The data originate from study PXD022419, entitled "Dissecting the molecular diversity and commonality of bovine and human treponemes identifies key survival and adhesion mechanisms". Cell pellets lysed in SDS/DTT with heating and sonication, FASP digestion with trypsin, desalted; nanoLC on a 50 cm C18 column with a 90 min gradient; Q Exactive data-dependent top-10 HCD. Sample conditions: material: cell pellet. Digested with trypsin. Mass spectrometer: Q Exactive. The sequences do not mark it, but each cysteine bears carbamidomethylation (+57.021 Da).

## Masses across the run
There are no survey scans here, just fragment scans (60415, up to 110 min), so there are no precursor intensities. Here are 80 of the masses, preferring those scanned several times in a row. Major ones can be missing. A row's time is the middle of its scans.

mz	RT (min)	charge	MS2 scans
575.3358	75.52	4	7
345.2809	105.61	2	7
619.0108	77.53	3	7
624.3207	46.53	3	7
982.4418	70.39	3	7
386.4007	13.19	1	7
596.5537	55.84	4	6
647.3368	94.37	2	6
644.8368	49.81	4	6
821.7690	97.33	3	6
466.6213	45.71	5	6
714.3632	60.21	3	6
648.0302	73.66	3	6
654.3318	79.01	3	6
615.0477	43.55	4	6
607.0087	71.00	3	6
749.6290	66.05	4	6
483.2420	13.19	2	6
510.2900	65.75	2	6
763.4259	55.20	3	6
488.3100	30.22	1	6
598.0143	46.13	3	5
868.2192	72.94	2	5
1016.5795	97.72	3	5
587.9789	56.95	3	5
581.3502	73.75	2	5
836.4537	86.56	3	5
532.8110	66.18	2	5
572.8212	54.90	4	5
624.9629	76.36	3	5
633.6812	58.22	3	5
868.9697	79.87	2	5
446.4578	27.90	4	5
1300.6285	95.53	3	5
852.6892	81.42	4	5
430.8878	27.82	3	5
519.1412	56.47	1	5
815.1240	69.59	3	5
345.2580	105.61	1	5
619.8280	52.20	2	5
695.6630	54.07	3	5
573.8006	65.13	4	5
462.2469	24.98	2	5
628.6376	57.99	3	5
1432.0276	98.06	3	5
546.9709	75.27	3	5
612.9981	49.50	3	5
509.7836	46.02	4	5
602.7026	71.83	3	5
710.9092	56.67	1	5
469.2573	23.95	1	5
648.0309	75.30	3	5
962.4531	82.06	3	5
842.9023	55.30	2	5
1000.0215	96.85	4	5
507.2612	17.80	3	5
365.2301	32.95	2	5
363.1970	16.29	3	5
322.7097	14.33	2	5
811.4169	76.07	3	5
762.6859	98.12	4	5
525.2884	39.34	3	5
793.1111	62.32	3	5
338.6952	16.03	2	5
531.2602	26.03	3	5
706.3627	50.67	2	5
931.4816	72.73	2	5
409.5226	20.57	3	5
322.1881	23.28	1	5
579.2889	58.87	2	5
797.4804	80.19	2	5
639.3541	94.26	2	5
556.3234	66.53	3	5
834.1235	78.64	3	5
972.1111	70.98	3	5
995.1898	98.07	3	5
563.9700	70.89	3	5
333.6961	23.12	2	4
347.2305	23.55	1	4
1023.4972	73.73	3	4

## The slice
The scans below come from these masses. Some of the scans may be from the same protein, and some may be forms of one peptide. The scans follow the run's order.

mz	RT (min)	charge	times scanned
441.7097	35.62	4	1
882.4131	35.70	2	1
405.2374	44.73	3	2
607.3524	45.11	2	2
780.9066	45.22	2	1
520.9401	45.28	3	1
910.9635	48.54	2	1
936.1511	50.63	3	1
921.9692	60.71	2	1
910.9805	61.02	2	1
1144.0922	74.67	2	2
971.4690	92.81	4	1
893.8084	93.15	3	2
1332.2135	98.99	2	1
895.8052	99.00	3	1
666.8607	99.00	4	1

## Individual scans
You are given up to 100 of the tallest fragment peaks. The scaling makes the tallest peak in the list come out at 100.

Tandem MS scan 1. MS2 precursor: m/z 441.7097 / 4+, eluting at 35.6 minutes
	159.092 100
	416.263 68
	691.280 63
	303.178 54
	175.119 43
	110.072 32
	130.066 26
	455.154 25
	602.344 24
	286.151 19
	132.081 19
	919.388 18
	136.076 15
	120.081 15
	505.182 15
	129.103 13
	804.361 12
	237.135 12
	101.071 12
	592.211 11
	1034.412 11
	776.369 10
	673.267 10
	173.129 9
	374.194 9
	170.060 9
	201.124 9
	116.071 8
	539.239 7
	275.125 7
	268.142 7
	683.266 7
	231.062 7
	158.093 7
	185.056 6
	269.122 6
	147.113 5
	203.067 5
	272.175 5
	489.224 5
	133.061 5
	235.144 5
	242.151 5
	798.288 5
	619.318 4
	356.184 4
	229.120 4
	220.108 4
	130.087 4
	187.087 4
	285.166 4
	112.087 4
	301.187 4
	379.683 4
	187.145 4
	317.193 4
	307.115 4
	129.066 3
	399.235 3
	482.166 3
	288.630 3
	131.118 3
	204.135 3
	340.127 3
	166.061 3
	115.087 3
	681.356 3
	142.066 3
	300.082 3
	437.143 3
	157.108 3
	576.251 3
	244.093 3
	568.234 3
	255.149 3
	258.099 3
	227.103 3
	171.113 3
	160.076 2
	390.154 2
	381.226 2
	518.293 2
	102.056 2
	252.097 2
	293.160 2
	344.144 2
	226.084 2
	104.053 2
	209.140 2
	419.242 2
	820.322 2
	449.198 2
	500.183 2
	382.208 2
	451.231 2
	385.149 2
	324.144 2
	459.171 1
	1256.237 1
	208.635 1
Proposed peptide: VHHDSDLDDQWIQR - 99%
Protein: thymidine phosphorylase (FUT82_12420, A0AAE6IV10, Treponema phagedenis)
Ions assigned: 101.071 (imm Q), 110.072 (imm H), 112.087 (imm R-NH3), 157.108 (y1-H2O), 158.093 (y1-NH3), 159.092 (imm W), 175.119 (y1), 185.056 (int. DS-H2O), 201.124 (int. DL-CO), 203.067 (int. DS), 208.635 (y3^2), 209.140 (a2), 229.120 (int. DL), 231.062 (int. DD), 237.135 (b2), 242.151 (int. IQ), 244.093 (int. DQ), 275.125 (int. HH), 285.166 (y2-H2O), 286.151 (y2-NH3), 288.630 (b5^2), 293.160 (y4-NH3^2), 303.178 (y2), 340.127 (int. HDS), 344.144 (int. DLD), 356.184 (b3-H2O), 374.194 (b3), 390.154 (int. HHD), 399.235 (y3-NH3), 416.263 (y3), 455.154 (int. HDSD), 459.171 (int. DLDD), 489.224 (b4), 576.251 (b5), 602.344 (y4), 673.267 (b6-H2O), 691.280 (b6), 776.369 (a7), 804.361 (b7), 919.388 (b8), 1034.412 (b9)

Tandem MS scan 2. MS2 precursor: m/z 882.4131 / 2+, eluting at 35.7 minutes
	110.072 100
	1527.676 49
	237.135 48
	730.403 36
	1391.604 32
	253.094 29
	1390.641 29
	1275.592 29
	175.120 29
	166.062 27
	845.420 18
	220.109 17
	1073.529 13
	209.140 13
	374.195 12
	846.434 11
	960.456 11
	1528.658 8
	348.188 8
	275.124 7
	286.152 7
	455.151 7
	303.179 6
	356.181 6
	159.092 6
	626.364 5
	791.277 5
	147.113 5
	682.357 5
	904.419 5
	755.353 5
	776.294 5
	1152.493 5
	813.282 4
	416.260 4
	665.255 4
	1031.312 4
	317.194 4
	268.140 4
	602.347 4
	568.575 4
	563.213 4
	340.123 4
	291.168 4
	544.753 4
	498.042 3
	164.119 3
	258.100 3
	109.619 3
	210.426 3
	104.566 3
The same neutral mass as scan 1, at another charge and at about the same time. Shared peaks include scan 1's b2, b3, y1, y2, y3 and y4.
Proposed peptide: VHHDSDLDDQWIQR - 99%
Protein: thymidine phosphorylase (FUT82_12420, A0AAE6IV10, Treponema phagedenis)
Ions assigned: 110.072 (imm H), 159.092 (imm W), 175.120 (y1), 209.140 (a2), 237.135 (b2), 253.094 (int. HD), 275.124 (int. HH), 286.152 (y2-NH3), 303.179 (y2), 356.181 (b3-H2O), 374.195 (b3), 416.260 (y3), 455.151 (int. HDSD), 602.347 (y4), 730.403 (y5), 755.353 (y12-H2O^2), 845.420 (y6), 960.456 (y7), 1073.529 (y8), 1275.592 (y10), 1390.641 (y11), 1527.676 (y12)

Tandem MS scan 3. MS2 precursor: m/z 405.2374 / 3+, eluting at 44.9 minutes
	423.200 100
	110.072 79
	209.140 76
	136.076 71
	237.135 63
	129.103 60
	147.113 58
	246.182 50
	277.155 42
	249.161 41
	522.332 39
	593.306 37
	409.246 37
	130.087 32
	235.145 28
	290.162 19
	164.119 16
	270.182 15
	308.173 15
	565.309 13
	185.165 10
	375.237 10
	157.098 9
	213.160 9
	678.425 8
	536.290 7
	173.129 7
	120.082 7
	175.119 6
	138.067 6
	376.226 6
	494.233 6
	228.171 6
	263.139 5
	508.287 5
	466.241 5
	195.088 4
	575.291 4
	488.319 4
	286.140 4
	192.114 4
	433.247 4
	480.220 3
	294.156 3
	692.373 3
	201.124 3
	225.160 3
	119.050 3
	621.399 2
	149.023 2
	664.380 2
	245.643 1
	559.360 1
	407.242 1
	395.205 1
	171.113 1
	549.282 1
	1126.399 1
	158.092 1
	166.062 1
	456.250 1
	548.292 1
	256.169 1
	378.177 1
Proposed peptide: HVADLGVLYVK - 99%
Protein: Antigen TyF1 (FUT82_14230, A0A0B7GSH7, Treponema phagedenis)
Ions assigned: 110.072 (imm H), 129.103 (y1-H2O), 130.087 (y1-NH3), 136.076 (imm Y), 147.113 (y1), 157.098 (int. GV), 171.113 (int. VA), 185.165 (int. VL-CO), 209.140 (a2), 213.160 (int. VL), 228.171 (y2-H2O), 235.145 (int. YV-CO), 237.135 (b2), 246.182 (y2), 249.161 (int. LY-CO), 263.139 (int. YV), 270.182 (int. LGV), 277.155 (int. LY), 286.140 (int. VAD), 290.162 (b3-H2O), 308.173 (b3), 376.226 (int. VLY), 395.205 (a4), 409.246 (y3), 423.200 (b4), 433.247 (int. GVLY), 522.332 (y4), 565.309 (a6), 575.291 (b6-H2O), 593.306 (b6), 621.399 (y5), 664.380 (a7), 678.425 (y6), 692.373 (b7)

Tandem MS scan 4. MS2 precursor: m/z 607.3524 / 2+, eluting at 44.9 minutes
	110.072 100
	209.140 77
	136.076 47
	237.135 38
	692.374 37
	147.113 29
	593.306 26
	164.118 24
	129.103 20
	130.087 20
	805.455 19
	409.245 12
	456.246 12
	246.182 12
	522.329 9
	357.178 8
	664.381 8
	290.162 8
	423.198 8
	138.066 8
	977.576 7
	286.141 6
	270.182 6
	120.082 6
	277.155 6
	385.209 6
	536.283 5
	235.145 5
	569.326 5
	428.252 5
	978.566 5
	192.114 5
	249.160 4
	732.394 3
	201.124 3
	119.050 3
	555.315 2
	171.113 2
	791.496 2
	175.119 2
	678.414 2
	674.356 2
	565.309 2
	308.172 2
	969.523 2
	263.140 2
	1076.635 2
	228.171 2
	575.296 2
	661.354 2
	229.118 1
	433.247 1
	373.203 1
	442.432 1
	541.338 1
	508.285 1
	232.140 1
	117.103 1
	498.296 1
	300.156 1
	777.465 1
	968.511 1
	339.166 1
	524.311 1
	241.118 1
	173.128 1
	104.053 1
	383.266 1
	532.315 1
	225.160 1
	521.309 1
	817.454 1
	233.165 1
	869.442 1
The same neutral mass as scan 3, at another charge and at about the same time. Recurring here: scan 3's b4, b6, b7, y1, y2, y3, y4 and y6.
Proposed peptide: HVADLGVLYVK - 99%
Protein: Antigen TyF1 (FUT82_14230, A0A0B7GSH7, Treponema phagedenis)
Ions assigned: 110.072 (imm H), 129.103 (y1-H2O), 130.087 (y1-NH3), 136.076 (imm Y), 147.113 (y1), 171.113 (int. VA), 201.124 (int. DL-CO), 209.140 (a2), 228.171 (y2-H2O), 229.118 (int. DL), 235.145 (int. YV-CO), 237.135 (b2), 246.182 (y2), 249.160 (int. LY-CO), 263.140 (int. YV), 270.182 (int. LGV), 277.155 (int. LY), 286.141 (int. VAD), 290.162 (b3-H2O), 300.156 (int. ADL), 308.172 (b3), 357.178 (int. ADLG), 383.266 (int. LGVL), 385.209 (int. DLGV), 409.245 (y3), 423.198 (b4), 433.247 (int. GVLY), 508.285 (a5), 522.329 (y4), 536.283 (b5), 565.309 (a6), 575.296 (b6-H2O), 593.306 (b6), 664.381 (a7), 674.356 (b7-H2O), 678.414 (y6), 692.374 (b7), 777.465 (a8), 791.496 (y7), 805.455 (b8), 968.511 (b9), 977.576 (y9), 1076.635 (y10)

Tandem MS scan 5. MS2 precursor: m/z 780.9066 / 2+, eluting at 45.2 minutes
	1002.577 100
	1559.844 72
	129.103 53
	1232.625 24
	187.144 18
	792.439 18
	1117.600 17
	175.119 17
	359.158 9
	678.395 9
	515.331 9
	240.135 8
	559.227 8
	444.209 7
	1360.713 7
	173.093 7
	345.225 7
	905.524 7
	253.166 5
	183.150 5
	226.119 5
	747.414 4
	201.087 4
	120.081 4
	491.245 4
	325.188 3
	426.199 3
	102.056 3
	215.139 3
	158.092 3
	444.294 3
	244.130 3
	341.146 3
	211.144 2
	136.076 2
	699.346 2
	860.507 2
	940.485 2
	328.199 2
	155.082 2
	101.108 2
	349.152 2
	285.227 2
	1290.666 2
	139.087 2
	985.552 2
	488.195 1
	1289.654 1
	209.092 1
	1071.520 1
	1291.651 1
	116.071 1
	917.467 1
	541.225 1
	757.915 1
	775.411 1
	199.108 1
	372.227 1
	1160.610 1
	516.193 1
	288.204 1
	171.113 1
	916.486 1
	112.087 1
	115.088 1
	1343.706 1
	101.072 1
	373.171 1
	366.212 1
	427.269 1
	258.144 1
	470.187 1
Proposed peptide: AEKDDPINYAVGLR - 99%
Protein: thymidine phosphorylase (FUT82_12420, A0AAE6IV10, Treponema phagedenis)
Ions assigned: 101.108 (imm K), 102.056 (imm E), 112.087 (imm R-NH3), 136.076 (imm Y), 158.092 (y1-NH3), 171.113 (int. AV), 173.093 (a2), 175.119 (y1), 183.150 (int. PI-CO), 201.087 (b2), 211.144 (int. PI), 240.135 (int. EK-H2O), 244.130 (int. KD), 258.144 (int. EK), 288.204 (y2), 325.188 (int. PIN), 328.199 (y3-NH3), 345.225 (y3), 349.152 (int. NYA), 359.158 (int. KDD), 373.171 (int. EKD), 426.199 (b4-H2O), 427.269 (y4-NH3), 444.209 (b4), 444.294 (y4), 515.331 (y5), 541.225 (b5-H2O), 678.395 (y6), 775.411 (y7-NH3), 792.439 (y7), 905.524 (y8), 985.552 (y9-NH3), 1002.577 (y9), 1117.600 (y10), 1232.625 (y11), 1343.706 (y12-NH3), 1360.713 (y12)
Another precursor seems to contribute: LREGNEIGAMVTLR [z=2] - 699.346 (b6), 860.507 (y8), 940.485 (b9), 1071.520 (b10), 1160.610 (y11), 1289.654 (y12)

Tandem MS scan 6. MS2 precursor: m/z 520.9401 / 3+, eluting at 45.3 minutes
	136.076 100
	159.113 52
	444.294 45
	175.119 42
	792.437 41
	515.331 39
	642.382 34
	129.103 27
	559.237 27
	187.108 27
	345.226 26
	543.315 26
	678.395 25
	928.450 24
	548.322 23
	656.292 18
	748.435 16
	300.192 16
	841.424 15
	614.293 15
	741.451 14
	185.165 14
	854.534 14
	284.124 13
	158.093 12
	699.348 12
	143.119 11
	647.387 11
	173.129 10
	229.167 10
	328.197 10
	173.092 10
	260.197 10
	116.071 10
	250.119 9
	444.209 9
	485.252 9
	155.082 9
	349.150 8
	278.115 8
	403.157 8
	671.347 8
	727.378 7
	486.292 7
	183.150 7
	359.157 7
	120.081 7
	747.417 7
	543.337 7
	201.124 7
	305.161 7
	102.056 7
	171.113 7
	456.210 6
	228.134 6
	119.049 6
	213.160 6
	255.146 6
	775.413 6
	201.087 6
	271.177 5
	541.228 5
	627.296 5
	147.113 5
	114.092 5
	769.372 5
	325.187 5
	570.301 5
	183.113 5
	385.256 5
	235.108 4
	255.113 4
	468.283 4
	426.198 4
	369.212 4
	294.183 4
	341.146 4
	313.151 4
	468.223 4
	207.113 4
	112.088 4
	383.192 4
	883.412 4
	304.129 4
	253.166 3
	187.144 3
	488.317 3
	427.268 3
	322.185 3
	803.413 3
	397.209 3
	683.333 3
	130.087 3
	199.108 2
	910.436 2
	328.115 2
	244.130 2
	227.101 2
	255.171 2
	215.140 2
The same neutral mass as scan 5, in a different charge state and at about the same time. Recurring here: scan 5's b2, b4, y1, y3, y4, y5, y6 and y7.
Proposed peptide: AEKDDPINYAVGLR - 99%
Protein: thymidine phosphorylase (FUT82_12420, A0AAE6IV10, Treponema phagedenis)
Ions assigned: 102.056 (imm E), 112.088 (imm R-NH3), 136.076 (imm Y), 158.093 (y1-NH3), 173.092 (a2), 175.119 (y1), 201.087 (b2), 228.134 (int. AVG), 271.177 (y2-NH3), 325.187 (int. PIN), 328.115 (int. DDP), 328.197 (y3-NH3), 345.226 (y3), 349.150 (int. NYA), 359.157 (int. KDD), 426.198 (b4-H2O), 427.268 (y4-NH3), 444.209 (b4), 444.294 (y4), 456.210 (int. KDDP), 515.331 (y5), 541.228 (b5-H2O), 559.237 (b5), 656.292 (b6), 678.395 (y6), 769.372 (b7), 775.413 (y7-NH3), 792.437 (y7), 883.412 (b8)
Another precursor seems to contribute: SVIVVGPELK [z=2] - 147.113 (y1), 187.108 (b2), 260.197 (y2), 300.192 (b3), 486.292 (y4), 543.315 (y5), 642.382 (y6), 741.451 (y7), 854.534 (y8)

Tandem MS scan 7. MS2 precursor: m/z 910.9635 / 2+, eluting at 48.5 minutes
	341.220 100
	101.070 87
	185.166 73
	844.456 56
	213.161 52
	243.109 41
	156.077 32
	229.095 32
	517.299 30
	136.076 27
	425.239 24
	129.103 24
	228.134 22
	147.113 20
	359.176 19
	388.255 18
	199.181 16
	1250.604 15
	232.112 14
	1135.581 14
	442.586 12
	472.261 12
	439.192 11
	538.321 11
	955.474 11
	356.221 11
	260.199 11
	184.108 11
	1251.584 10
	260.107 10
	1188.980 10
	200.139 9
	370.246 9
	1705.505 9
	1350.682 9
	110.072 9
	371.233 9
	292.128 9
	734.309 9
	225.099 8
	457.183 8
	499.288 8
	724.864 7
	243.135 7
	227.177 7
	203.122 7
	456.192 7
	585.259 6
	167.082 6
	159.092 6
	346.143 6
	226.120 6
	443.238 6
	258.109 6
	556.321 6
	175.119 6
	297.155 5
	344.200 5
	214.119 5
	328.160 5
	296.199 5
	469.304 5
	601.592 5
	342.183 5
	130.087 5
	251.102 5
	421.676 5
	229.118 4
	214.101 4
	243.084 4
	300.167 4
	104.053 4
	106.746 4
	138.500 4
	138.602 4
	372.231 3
Proposed peptide: LVQMVDYQGGNVEQIK - 99%
Protein: thymidine phosphorylase (FUT82_12420, A0AAE6IV10, Treponema phagedenis)
Ions assigned: 101.070 (imm Q), 104.053 (imm M), 129.103 (y1-H2O), 130.087 (y1-NH3), 136.076 (imm Y), 147.113 (y1), 185.166 (a2), 200.139 (int. VQ-CO), 213.161 (b2), 214.119 (int. NV), 228.134 (int. VQ), 229.095 (int. GGN), 229.118 (int. VE), 232.112 (int. QM-CO), 243.109 (int. QGG), 258.109 (int. EQ), 260.107 (int. QM), 260.199 (y2), 292.128 (int. YQ), 341.220 (b3), 346.143 (int. MVD), 359.176 (int. VQM), 370.246 (y3-H2O), 371.233 (y3-NH3), 388.255 (y3), 472.261 (b4), 499.288 (y4-H2O), 517.299 (y4), 844.456 (y8), 1135.581 (y10), 1250.604 (y11)

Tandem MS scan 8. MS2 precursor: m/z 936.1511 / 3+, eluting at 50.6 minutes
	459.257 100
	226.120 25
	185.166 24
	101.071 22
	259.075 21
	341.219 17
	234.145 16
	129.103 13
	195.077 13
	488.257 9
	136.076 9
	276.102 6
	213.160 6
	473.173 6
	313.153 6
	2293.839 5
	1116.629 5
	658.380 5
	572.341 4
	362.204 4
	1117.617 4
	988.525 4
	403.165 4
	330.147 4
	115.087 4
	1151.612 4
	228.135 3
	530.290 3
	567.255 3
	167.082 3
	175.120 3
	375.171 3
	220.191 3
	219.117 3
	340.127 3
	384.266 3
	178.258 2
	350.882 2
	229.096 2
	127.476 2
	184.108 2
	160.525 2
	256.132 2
Proposed peptide: LVQM[+15.9949]VDYQGGNVEQIKDTSLLPQSK - 90%
Protein: thymidine phosphorylase (FUT82_12420, A0AAE6IV10, Treponema phagedenis)
Ions assigned: 101.071 (imm Q), 129.103 (y1-H2O), 136.076 (imm Y), 185.166 (a2), 213.160 (b2), 226.120 (int. PQ), 228.135 (int. VQ), 229.096 (int. GGN), 234.145 (y2), 276.102 (int. QM[+15.9949]), 313.153 (int. PQS), 341.219 (b3), 362.204 (y3), 375.171 (int. VQM[+15.9949]), 459.257 (y4), 488.257 (b4), 572.341 (y5), 988.525 (y9), 1116.629 (y10)

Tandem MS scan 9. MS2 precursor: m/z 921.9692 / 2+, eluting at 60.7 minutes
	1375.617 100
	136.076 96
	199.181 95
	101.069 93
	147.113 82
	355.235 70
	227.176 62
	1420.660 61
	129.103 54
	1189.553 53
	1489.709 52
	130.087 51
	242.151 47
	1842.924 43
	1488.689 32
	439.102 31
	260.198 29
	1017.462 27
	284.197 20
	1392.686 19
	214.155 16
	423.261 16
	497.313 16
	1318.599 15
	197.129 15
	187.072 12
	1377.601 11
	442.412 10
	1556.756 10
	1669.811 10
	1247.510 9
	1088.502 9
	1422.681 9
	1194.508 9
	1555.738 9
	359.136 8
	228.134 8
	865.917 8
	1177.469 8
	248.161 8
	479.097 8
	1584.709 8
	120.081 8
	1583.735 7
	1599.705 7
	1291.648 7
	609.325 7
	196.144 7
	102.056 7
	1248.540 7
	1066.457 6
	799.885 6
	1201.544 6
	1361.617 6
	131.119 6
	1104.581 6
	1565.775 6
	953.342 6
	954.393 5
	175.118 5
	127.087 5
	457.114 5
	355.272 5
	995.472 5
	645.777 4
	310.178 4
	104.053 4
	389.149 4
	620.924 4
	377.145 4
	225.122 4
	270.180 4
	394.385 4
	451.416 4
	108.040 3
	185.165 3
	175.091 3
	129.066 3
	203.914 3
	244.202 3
Proposed peptide: unidentified

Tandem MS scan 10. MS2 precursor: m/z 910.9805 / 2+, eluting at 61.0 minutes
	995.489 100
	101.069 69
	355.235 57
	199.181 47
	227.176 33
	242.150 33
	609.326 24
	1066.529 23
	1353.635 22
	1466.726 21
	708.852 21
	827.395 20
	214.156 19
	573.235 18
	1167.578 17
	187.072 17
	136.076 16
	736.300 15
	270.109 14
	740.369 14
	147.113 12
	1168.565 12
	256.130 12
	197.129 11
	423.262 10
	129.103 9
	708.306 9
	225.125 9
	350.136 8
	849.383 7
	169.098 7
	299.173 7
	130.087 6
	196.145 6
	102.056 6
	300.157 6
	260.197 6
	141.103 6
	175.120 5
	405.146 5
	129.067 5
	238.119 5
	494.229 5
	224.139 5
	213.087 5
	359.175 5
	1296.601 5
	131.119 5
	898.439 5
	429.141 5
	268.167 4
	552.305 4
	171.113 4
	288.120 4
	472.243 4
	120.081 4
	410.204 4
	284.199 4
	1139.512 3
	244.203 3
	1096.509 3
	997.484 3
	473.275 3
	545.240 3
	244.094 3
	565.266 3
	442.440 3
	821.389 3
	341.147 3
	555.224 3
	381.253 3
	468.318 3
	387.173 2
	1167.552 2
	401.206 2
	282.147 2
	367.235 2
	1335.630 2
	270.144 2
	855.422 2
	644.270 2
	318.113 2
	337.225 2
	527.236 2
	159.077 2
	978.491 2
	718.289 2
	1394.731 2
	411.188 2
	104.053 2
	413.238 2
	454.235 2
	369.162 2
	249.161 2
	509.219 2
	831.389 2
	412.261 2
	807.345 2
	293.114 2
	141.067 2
Proposed peptide: ILQLGETAPASMGEYLK - 99%
Protein: Antigen TyF1 (FUT82_14230, A0A0B7GSH7, Treponema phagedenis)
Ions assigned: 102.056 (imm E), 104.053 (imm M), 129.103 (y1-H2O), 130.087 (y1-NH3), 136.076 (imm Y), 141.067 (int. AS-H2O), 141.103 (int. AP-CO), 147.113 (y1), 159.077 (int. AS), 169.098 (int. AP), 171.113 (int. LG), 187.072 (int. GE), 199.181 (a2), 214.156 (int. LQ-CO), 227.176 (b2), 238.119 (int. PAS-H2O), 242.150 (int. LQ), 256.130 (int. PAS), 260.197 (y2), 270.109 (int. GET-H2O), 270.144 (int. TAP), 282.147 (int. LGE-H2O), 288.120 (int. GET), 293.114 (int. EY), 299.173 (int. QLG), 300.157 (int. LGE), 318.113 (int. MGE), 337.225 (b3-H2O), 350.136 (int. GEY), 355.235 (b3), 387.173 (int. PASM), 401.206 (int. LGET), 405.146 (int. SMGE), 423.262 (y3), 468.318 (b4), 552.305 (y4), 573.235 (int. PASMGE), 609.326 (y5), 740.369 (y6), 827.395 (y7), 898.439 (y8), 995.489 (y9), 1066.529 (y10), 1167.578 (y11), 1296.601 (y12), 1335.630 (y13-H2O), 1353.635 (y13), 1466.726 (y14)

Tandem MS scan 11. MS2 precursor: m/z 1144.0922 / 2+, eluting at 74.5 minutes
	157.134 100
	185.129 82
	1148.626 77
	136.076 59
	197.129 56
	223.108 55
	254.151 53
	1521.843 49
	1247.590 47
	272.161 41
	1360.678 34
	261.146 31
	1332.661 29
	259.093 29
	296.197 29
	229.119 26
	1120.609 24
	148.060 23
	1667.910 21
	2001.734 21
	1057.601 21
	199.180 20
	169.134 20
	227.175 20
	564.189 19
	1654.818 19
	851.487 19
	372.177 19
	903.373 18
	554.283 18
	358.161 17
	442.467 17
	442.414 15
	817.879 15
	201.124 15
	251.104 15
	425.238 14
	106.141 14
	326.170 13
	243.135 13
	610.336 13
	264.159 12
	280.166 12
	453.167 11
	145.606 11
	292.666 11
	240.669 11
Proposed peptide: AISYSDEPVERIPVVEEILE - 90%
Protein: thymidine phosphorylase (FUT82_12420, A0AAE6IV10, Treponema phagedenis)
Ions assigned: 136.076 (imm Y), 148.060 (y1), 157.134 (a2), 169.134 (int. PV-CO), 185.129 (b2), 197.129 (int. PV), 199.180 (int. IL-CO), 201.124 (int. IS), 223.108 (int. SY-CO), 227.175 (int. IL), 229.119 (int. VE), 243.135 (y2-H2O), 251.104 (int. SY), 254.151 (b3-H2O), 259.093 (int. EE), 261.146 (y2), 272.161 (b3), 296.197 (int. PVV), 326.170 (int. EPV), 358.161 (int. VEE), 372.177 (int. EEI), 425.238 (int. PVVE), 554.283 (int. PVVEE), 1247.590 (b11), 1360.678 (b12), 1521.843 (y13)

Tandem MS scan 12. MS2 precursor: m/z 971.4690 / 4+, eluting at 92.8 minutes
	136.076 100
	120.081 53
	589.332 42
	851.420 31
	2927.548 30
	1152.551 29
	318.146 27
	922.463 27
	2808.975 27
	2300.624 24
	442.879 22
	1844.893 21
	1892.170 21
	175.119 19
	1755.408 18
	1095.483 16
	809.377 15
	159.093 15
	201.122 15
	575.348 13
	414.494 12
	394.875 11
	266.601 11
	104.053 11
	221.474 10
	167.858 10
Proposed peptide: HWHVEGMKFSTIHALTEGYYDEVTEAFDTIAER - 60%
Protein: Antigen TyF1 (FUT82_14230, A0A0B7GSH7, Treponema phagedenis), if the peptide is right
Ions assigned: 104.053 (imm M), 120.081 (imm F), 136.076 (imm Y), 159.093 (imm W), 175.119 (y1), 201.122 (int. VT), 589.332 (y5), 851.420 (y7), 922.463 (y8), 1152.551 (b9)

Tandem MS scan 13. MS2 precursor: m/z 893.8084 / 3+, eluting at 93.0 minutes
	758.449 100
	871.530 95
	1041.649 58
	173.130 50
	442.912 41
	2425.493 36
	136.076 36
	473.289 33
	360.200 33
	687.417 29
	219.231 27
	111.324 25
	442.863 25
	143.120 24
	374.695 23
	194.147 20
Proposed peptide: SLESGYIANINSM[+15.9949]ELGILATLLGAGR - 60%
Protein: thymidine phosphorylase (FUT82_12420, A0AAE6IV10, Treponema phagedenis), if the peptide is right
Ions assigned: 136.076 (imm Y), 173.130 (a2), 360.200 (y4), 473.289 (y5), 687.417 (y7), 758.449 (y8), 871.530 (y9), 1041.649 (y11)

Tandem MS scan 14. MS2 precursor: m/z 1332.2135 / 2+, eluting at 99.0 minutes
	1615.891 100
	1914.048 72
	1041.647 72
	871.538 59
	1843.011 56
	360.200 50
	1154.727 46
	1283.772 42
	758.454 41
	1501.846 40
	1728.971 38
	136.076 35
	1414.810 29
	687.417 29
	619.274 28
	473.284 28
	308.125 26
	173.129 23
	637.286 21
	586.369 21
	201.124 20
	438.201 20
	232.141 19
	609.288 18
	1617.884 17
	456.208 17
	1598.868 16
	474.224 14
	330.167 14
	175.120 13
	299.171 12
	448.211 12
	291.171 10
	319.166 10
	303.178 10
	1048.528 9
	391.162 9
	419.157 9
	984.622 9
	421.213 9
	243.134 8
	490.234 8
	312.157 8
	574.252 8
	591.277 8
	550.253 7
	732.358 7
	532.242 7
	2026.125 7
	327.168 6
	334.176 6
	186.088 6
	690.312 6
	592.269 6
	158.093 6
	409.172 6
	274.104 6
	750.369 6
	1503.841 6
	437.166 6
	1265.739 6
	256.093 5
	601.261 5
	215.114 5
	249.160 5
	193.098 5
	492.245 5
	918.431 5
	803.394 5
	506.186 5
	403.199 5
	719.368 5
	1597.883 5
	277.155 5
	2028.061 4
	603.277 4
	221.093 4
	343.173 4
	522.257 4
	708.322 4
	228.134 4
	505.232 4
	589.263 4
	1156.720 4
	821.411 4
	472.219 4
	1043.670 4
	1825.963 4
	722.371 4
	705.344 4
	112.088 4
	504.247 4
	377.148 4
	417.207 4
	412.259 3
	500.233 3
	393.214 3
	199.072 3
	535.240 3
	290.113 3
Proposed peptide: SLESGYIANINSMELGILATLLGAGR - 99%
Protein: thymidine phosphorylase (FUT82_12420, A0AAE6IV10, Treponema phagedenis)
Ions assigned: 112.088 (imm R-NH3), 136.076 (imm Y), 158.093 (y1-NH3), 173.129 (a2), 175.120 (y1), 186.088 (int. AN), 193.098 (int. GY-CO), 201.124 (b2), 215.114 (y2-NH3), 221.093 (int. GY), 228.134 (int. NI), 232.141 (y2), 243.134 (int. LE), 249.160 (int. YI-CO), 256.093 (int. ESG-H2O), 274.104 (int. ESG), 277.155 (int. YI), 290.113 (int. SGY-H2O), 299.171 (int. IAN), 303.178 (y3), 308.125 (int. SGY), 312.157 (b3-H2O), 330.167 (b3), 334.176 (int. GYI), 343.173 (y4-NH3), 360.200 (y4), 412.259 (int. IANI), 421.213 (int. SGYI), 437.166 (int. ESGY), 456.208 (b5-H2O), 473.284 (y5), 474.224 (b5), 586.369 (y6), 609.288 (a6), 619.274 (b6-H2O), 637.286 (b6), 687.417 (y7), 722.371 (a7), 732.358 (b7-H2O), 750.369 (b7), 758.454 (y8), 803.394 (b8-H2O), 821.411 (b8), 871.538 (y9), 918.431 (b9-NH3), 984.622 (y10), 1041.647 (y11), 1048.528 (b10), 1154.727 (y12), 1283.772 (y13), 1414.810 (y14), 1501.846 (y15), 1597.883 (y16-H2O), 1598.868 (y16-NH3), 1615.891 (y16), 1728.971 (y17), 1843.011 (y18), 1914.048 (y19)

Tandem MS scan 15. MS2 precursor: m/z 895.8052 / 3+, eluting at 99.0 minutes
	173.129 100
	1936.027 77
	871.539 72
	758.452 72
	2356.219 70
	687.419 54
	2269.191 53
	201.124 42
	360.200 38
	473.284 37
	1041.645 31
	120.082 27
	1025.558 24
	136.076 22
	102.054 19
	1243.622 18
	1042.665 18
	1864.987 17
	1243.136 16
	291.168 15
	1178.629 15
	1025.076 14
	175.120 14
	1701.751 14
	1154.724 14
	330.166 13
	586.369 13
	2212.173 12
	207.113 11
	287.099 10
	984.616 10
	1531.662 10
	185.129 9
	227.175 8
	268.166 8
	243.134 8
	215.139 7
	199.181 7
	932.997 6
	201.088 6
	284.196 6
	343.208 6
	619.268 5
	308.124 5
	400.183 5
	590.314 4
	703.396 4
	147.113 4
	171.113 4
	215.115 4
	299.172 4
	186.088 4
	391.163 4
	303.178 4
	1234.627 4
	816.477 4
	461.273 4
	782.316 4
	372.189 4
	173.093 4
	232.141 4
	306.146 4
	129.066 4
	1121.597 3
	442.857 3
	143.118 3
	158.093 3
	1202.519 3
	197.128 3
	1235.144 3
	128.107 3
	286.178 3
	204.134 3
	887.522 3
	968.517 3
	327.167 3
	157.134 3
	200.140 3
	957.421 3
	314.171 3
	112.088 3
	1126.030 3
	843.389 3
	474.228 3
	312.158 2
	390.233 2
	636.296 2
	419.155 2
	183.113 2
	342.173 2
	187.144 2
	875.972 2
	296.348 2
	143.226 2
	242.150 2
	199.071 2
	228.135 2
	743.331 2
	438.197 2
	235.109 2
Against scan 14, the neutral mass is about 21.98 Da heavier. Recurring here: scan 14's y5, y6, y7, y8, y9, y10, y11 and y12. Moved by the same mass: scan 14's y18 to 1864.987, y19 to 1936.027.
Proposed peptide: SLESGYIANINSMELGILATLLGAGR and a sodium ion in place of a proton (+21.982 Da), position not fixed by the fragments - 90%
Protein: thymidine phosphorylase (FUT82_12420, A0AAE6IV10, Treponema phagedenis)
Ions assigned: 102.054 (imm E), 112.088 (imm R-NH3), 129.066 (int. GA), 136.076 (imm Y), 143.118 (int. LG-CO), 157.134 (int. IA-CO), 158.093 (y1-NH3), 171.113 (int. LG), 173.093 (int. AT), 173.129 (a2), 175.120 (y1), 183.113 (b2-H2O), 185.129 (int. IA), 186.088 (int. AN), 187.144 (int. TL-CO), 197.128 (int. TL-H2O), 199.181 (int. IL-CO), 200.140 (int. NI-CO), 201.124 (b2), 215.115 (y2-NH3), 215.139 (int. TL), 227.175 (int. IL), 228.135 (int. NI), 232.141 (y2), 242.150 (int. LGA), 243.134 (int. LE), 268.166 (int. LAT-H2O), 284.196 (int. LGI), 286.178 (int. LAT), 299.172 (int. IAN), 303.178 (y3), 308.124 (int. SGY), 312.158 (b3-H2O), 330.166 (b3), 360.200 (y4), 473.284 (y5), 474.228 (b5), 586.369 (y6), 619.268 (b6-H2O), 687.419 (y7), 758.452 (y8), 871.539 (y9), 875.972 (y17^2), 932.997 (y18^2), 968.517 (y19^2), 984.616 (y10), 1025.076 (y20^2), 1041.645 (y11), 1154.724 (y12), 1178.629 (y23^2), 1234.627 (y24-NH3^2), 1243.136 (y24^2), 1531.662 (b14), 1701.751 (b16), 1864.987 (y18), 1936.027 (y19), 2212.173 (y21), 2269.191 (y22), 2356.219 (y23)

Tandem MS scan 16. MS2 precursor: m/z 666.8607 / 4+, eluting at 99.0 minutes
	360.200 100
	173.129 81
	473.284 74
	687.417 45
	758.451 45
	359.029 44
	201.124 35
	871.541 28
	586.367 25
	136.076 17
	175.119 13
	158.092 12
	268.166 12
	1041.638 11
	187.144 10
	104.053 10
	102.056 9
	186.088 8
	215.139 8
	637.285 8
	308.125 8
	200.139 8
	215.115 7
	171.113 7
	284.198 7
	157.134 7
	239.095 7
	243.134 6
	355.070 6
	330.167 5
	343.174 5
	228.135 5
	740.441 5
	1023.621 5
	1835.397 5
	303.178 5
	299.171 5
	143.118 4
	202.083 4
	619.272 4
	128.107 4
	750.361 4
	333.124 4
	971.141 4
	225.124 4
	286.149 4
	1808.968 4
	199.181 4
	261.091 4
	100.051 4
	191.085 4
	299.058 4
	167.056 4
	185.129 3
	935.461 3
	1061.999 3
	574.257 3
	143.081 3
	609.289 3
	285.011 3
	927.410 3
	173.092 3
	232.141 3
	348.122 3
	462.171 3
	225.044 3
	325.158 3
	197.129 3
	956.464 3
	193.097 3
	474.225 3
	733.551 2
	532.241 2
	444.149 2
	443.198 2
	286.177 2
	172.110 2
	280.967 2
Proposed peptide: SLESGYIANINSMELGILATLLGAGR isolated at M+1 - 98%
Protein: thymidine phosphorylase (FUT82_12420, A0AAE6IV10, Treponema phagedenis)
Ions assigned: 102.056 (imm E), 104.053 (imm M), 136.076 (imm Y), 143.118 (int. LG-CO), 157.134 (int. IA-CO), 158.092 (y1-NH3), 171.113 (int. LG), 173.092 (int. AT), 173.129 (a2), 175.119 (y1), 185.129 (int. IA), 186.088 (int. AN), 187.144 (int. TL-CO), 197.129 (int. TL-H2O), 200.139 (int. NI-CO), 201.124 (b2), 202.083 (int. NS), 215.115 (y2-NH3), 215.139 (int. TL), 225.124 (int. LE-H2O), 228.135 (int. NI), 232.141 (y2), 243.134 (int. LE), 261.091 (int. ME), 268.166 (int. LAT-H2O), 284.198 (int. LGI), 286.149 (y3-NH3), 286.177 (int. LAT), 299.171 (int. IAN), 303.178 (y3), 308.125 (int. SGY), 330.167 (b3), 333.124 (int. NSM), 343.174 (y4-NH3), 348.122 (int. SME), 360.200 (y4), 473.284 (y5), 474.225 (b5), 586.367 (y6), 609.289 (a6), 619.272 (b6-H2O), 637.285 (b6), 687.417 (y7), 740.441 (y8-H2O), 750.361 (b7), 758.451 (y8), 871.541 (y9), 935.461 (b9), 1023.621 (y11-H2O), 1041.638 (y11)

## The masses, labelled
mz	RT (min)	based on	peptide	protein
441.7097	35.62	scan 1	VHHDSDLDDQWIQR	thymidine phosphorylase (A0AAE6IV10)
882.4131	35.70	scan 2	VHHDSDLDDQWIQR	thymidine phosphorylase (A0AAE6IV10)
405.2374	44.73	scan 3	HVADLGVLYVK	Antigen TyF1 (A0A0B7GSH7)
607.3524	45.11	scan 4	HVADLGVLYVK	Antigen TyF1 (A0A0B7GSH7)
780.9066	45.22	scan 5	AEKDDPINYAVGLR	thymidine phosphorylase (A0AAE6IV10)
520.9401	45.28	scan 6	AEKDDPINYAVGLR	thymidine phosphorylase (A0AAE6IV10)
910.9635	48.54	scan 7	LVQMVDYQGGNVEQIK	thymidine phosphorylase (A0AAE6IV10)
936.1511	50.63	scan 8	LVQM[+15.9949]VDYQGGNVEQIKDTSLLPQSK	thymidine phosphorylase (A0AAE6IV10)
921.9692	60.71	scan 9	unassigned	-
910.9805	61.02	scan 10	ILQLGETAPASMGEYLK	Antigen TyF1 (A0A0B7GSH7)
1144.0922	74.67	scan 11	AISYSDEPVERIPVVEEILE	thymidine phosphorylase (A0AAE6IV10)
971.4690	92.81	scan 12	HWHVEGMKFSTIHALTEGYYDEVTEAFDTIAER (uncertain)	Antigen TyF1 (A0A0B7GSH7), if the peptide is right
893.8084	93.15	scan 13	SLESGYIANINSM[+15.9949]ELGILATLLGAGR (uncertain)	thymidine phosphorylase (A0AAE6IV10), if the peptide is right
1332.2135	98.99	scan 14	SLESGYIANINSMELGILATLLGAGR	thymidine phosphorylase (A0AAE6IV10)
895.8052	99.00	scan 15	SLESGYIANINSMELGILATLLGAGR with a sodium ion in place of a proton (+21.982 Da) (unlocalised)	thymidine phosphorylase (A0AAE6IV10)
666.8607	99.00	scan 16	SLESGYIANINSMELGILATLLGAGR isolated at M+1	thymidine phosphorylase (A0AAE6IV10)

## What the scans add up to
- Scans 1, 2, 5, 6, 7, 8, 11, 14, 15 and 16: 6 peptides of thymidine phosphorylase (FUT82_12420, A0AAE6IV10, Treponema phagedenis). These scans cover residues 309-333, 340-379, 397-410 and 414-433 of its 433 residues. Scan 13 may belong here too.
- Scans 3, 4 and 10: 2 peptides of Antigen TyF1 (FUT82_14230, A0A0B7GSH7, Treponema phagedenis). These scans cover residues 11-21 and 59-75 of its 145 residues. Scan 12 may belong here too.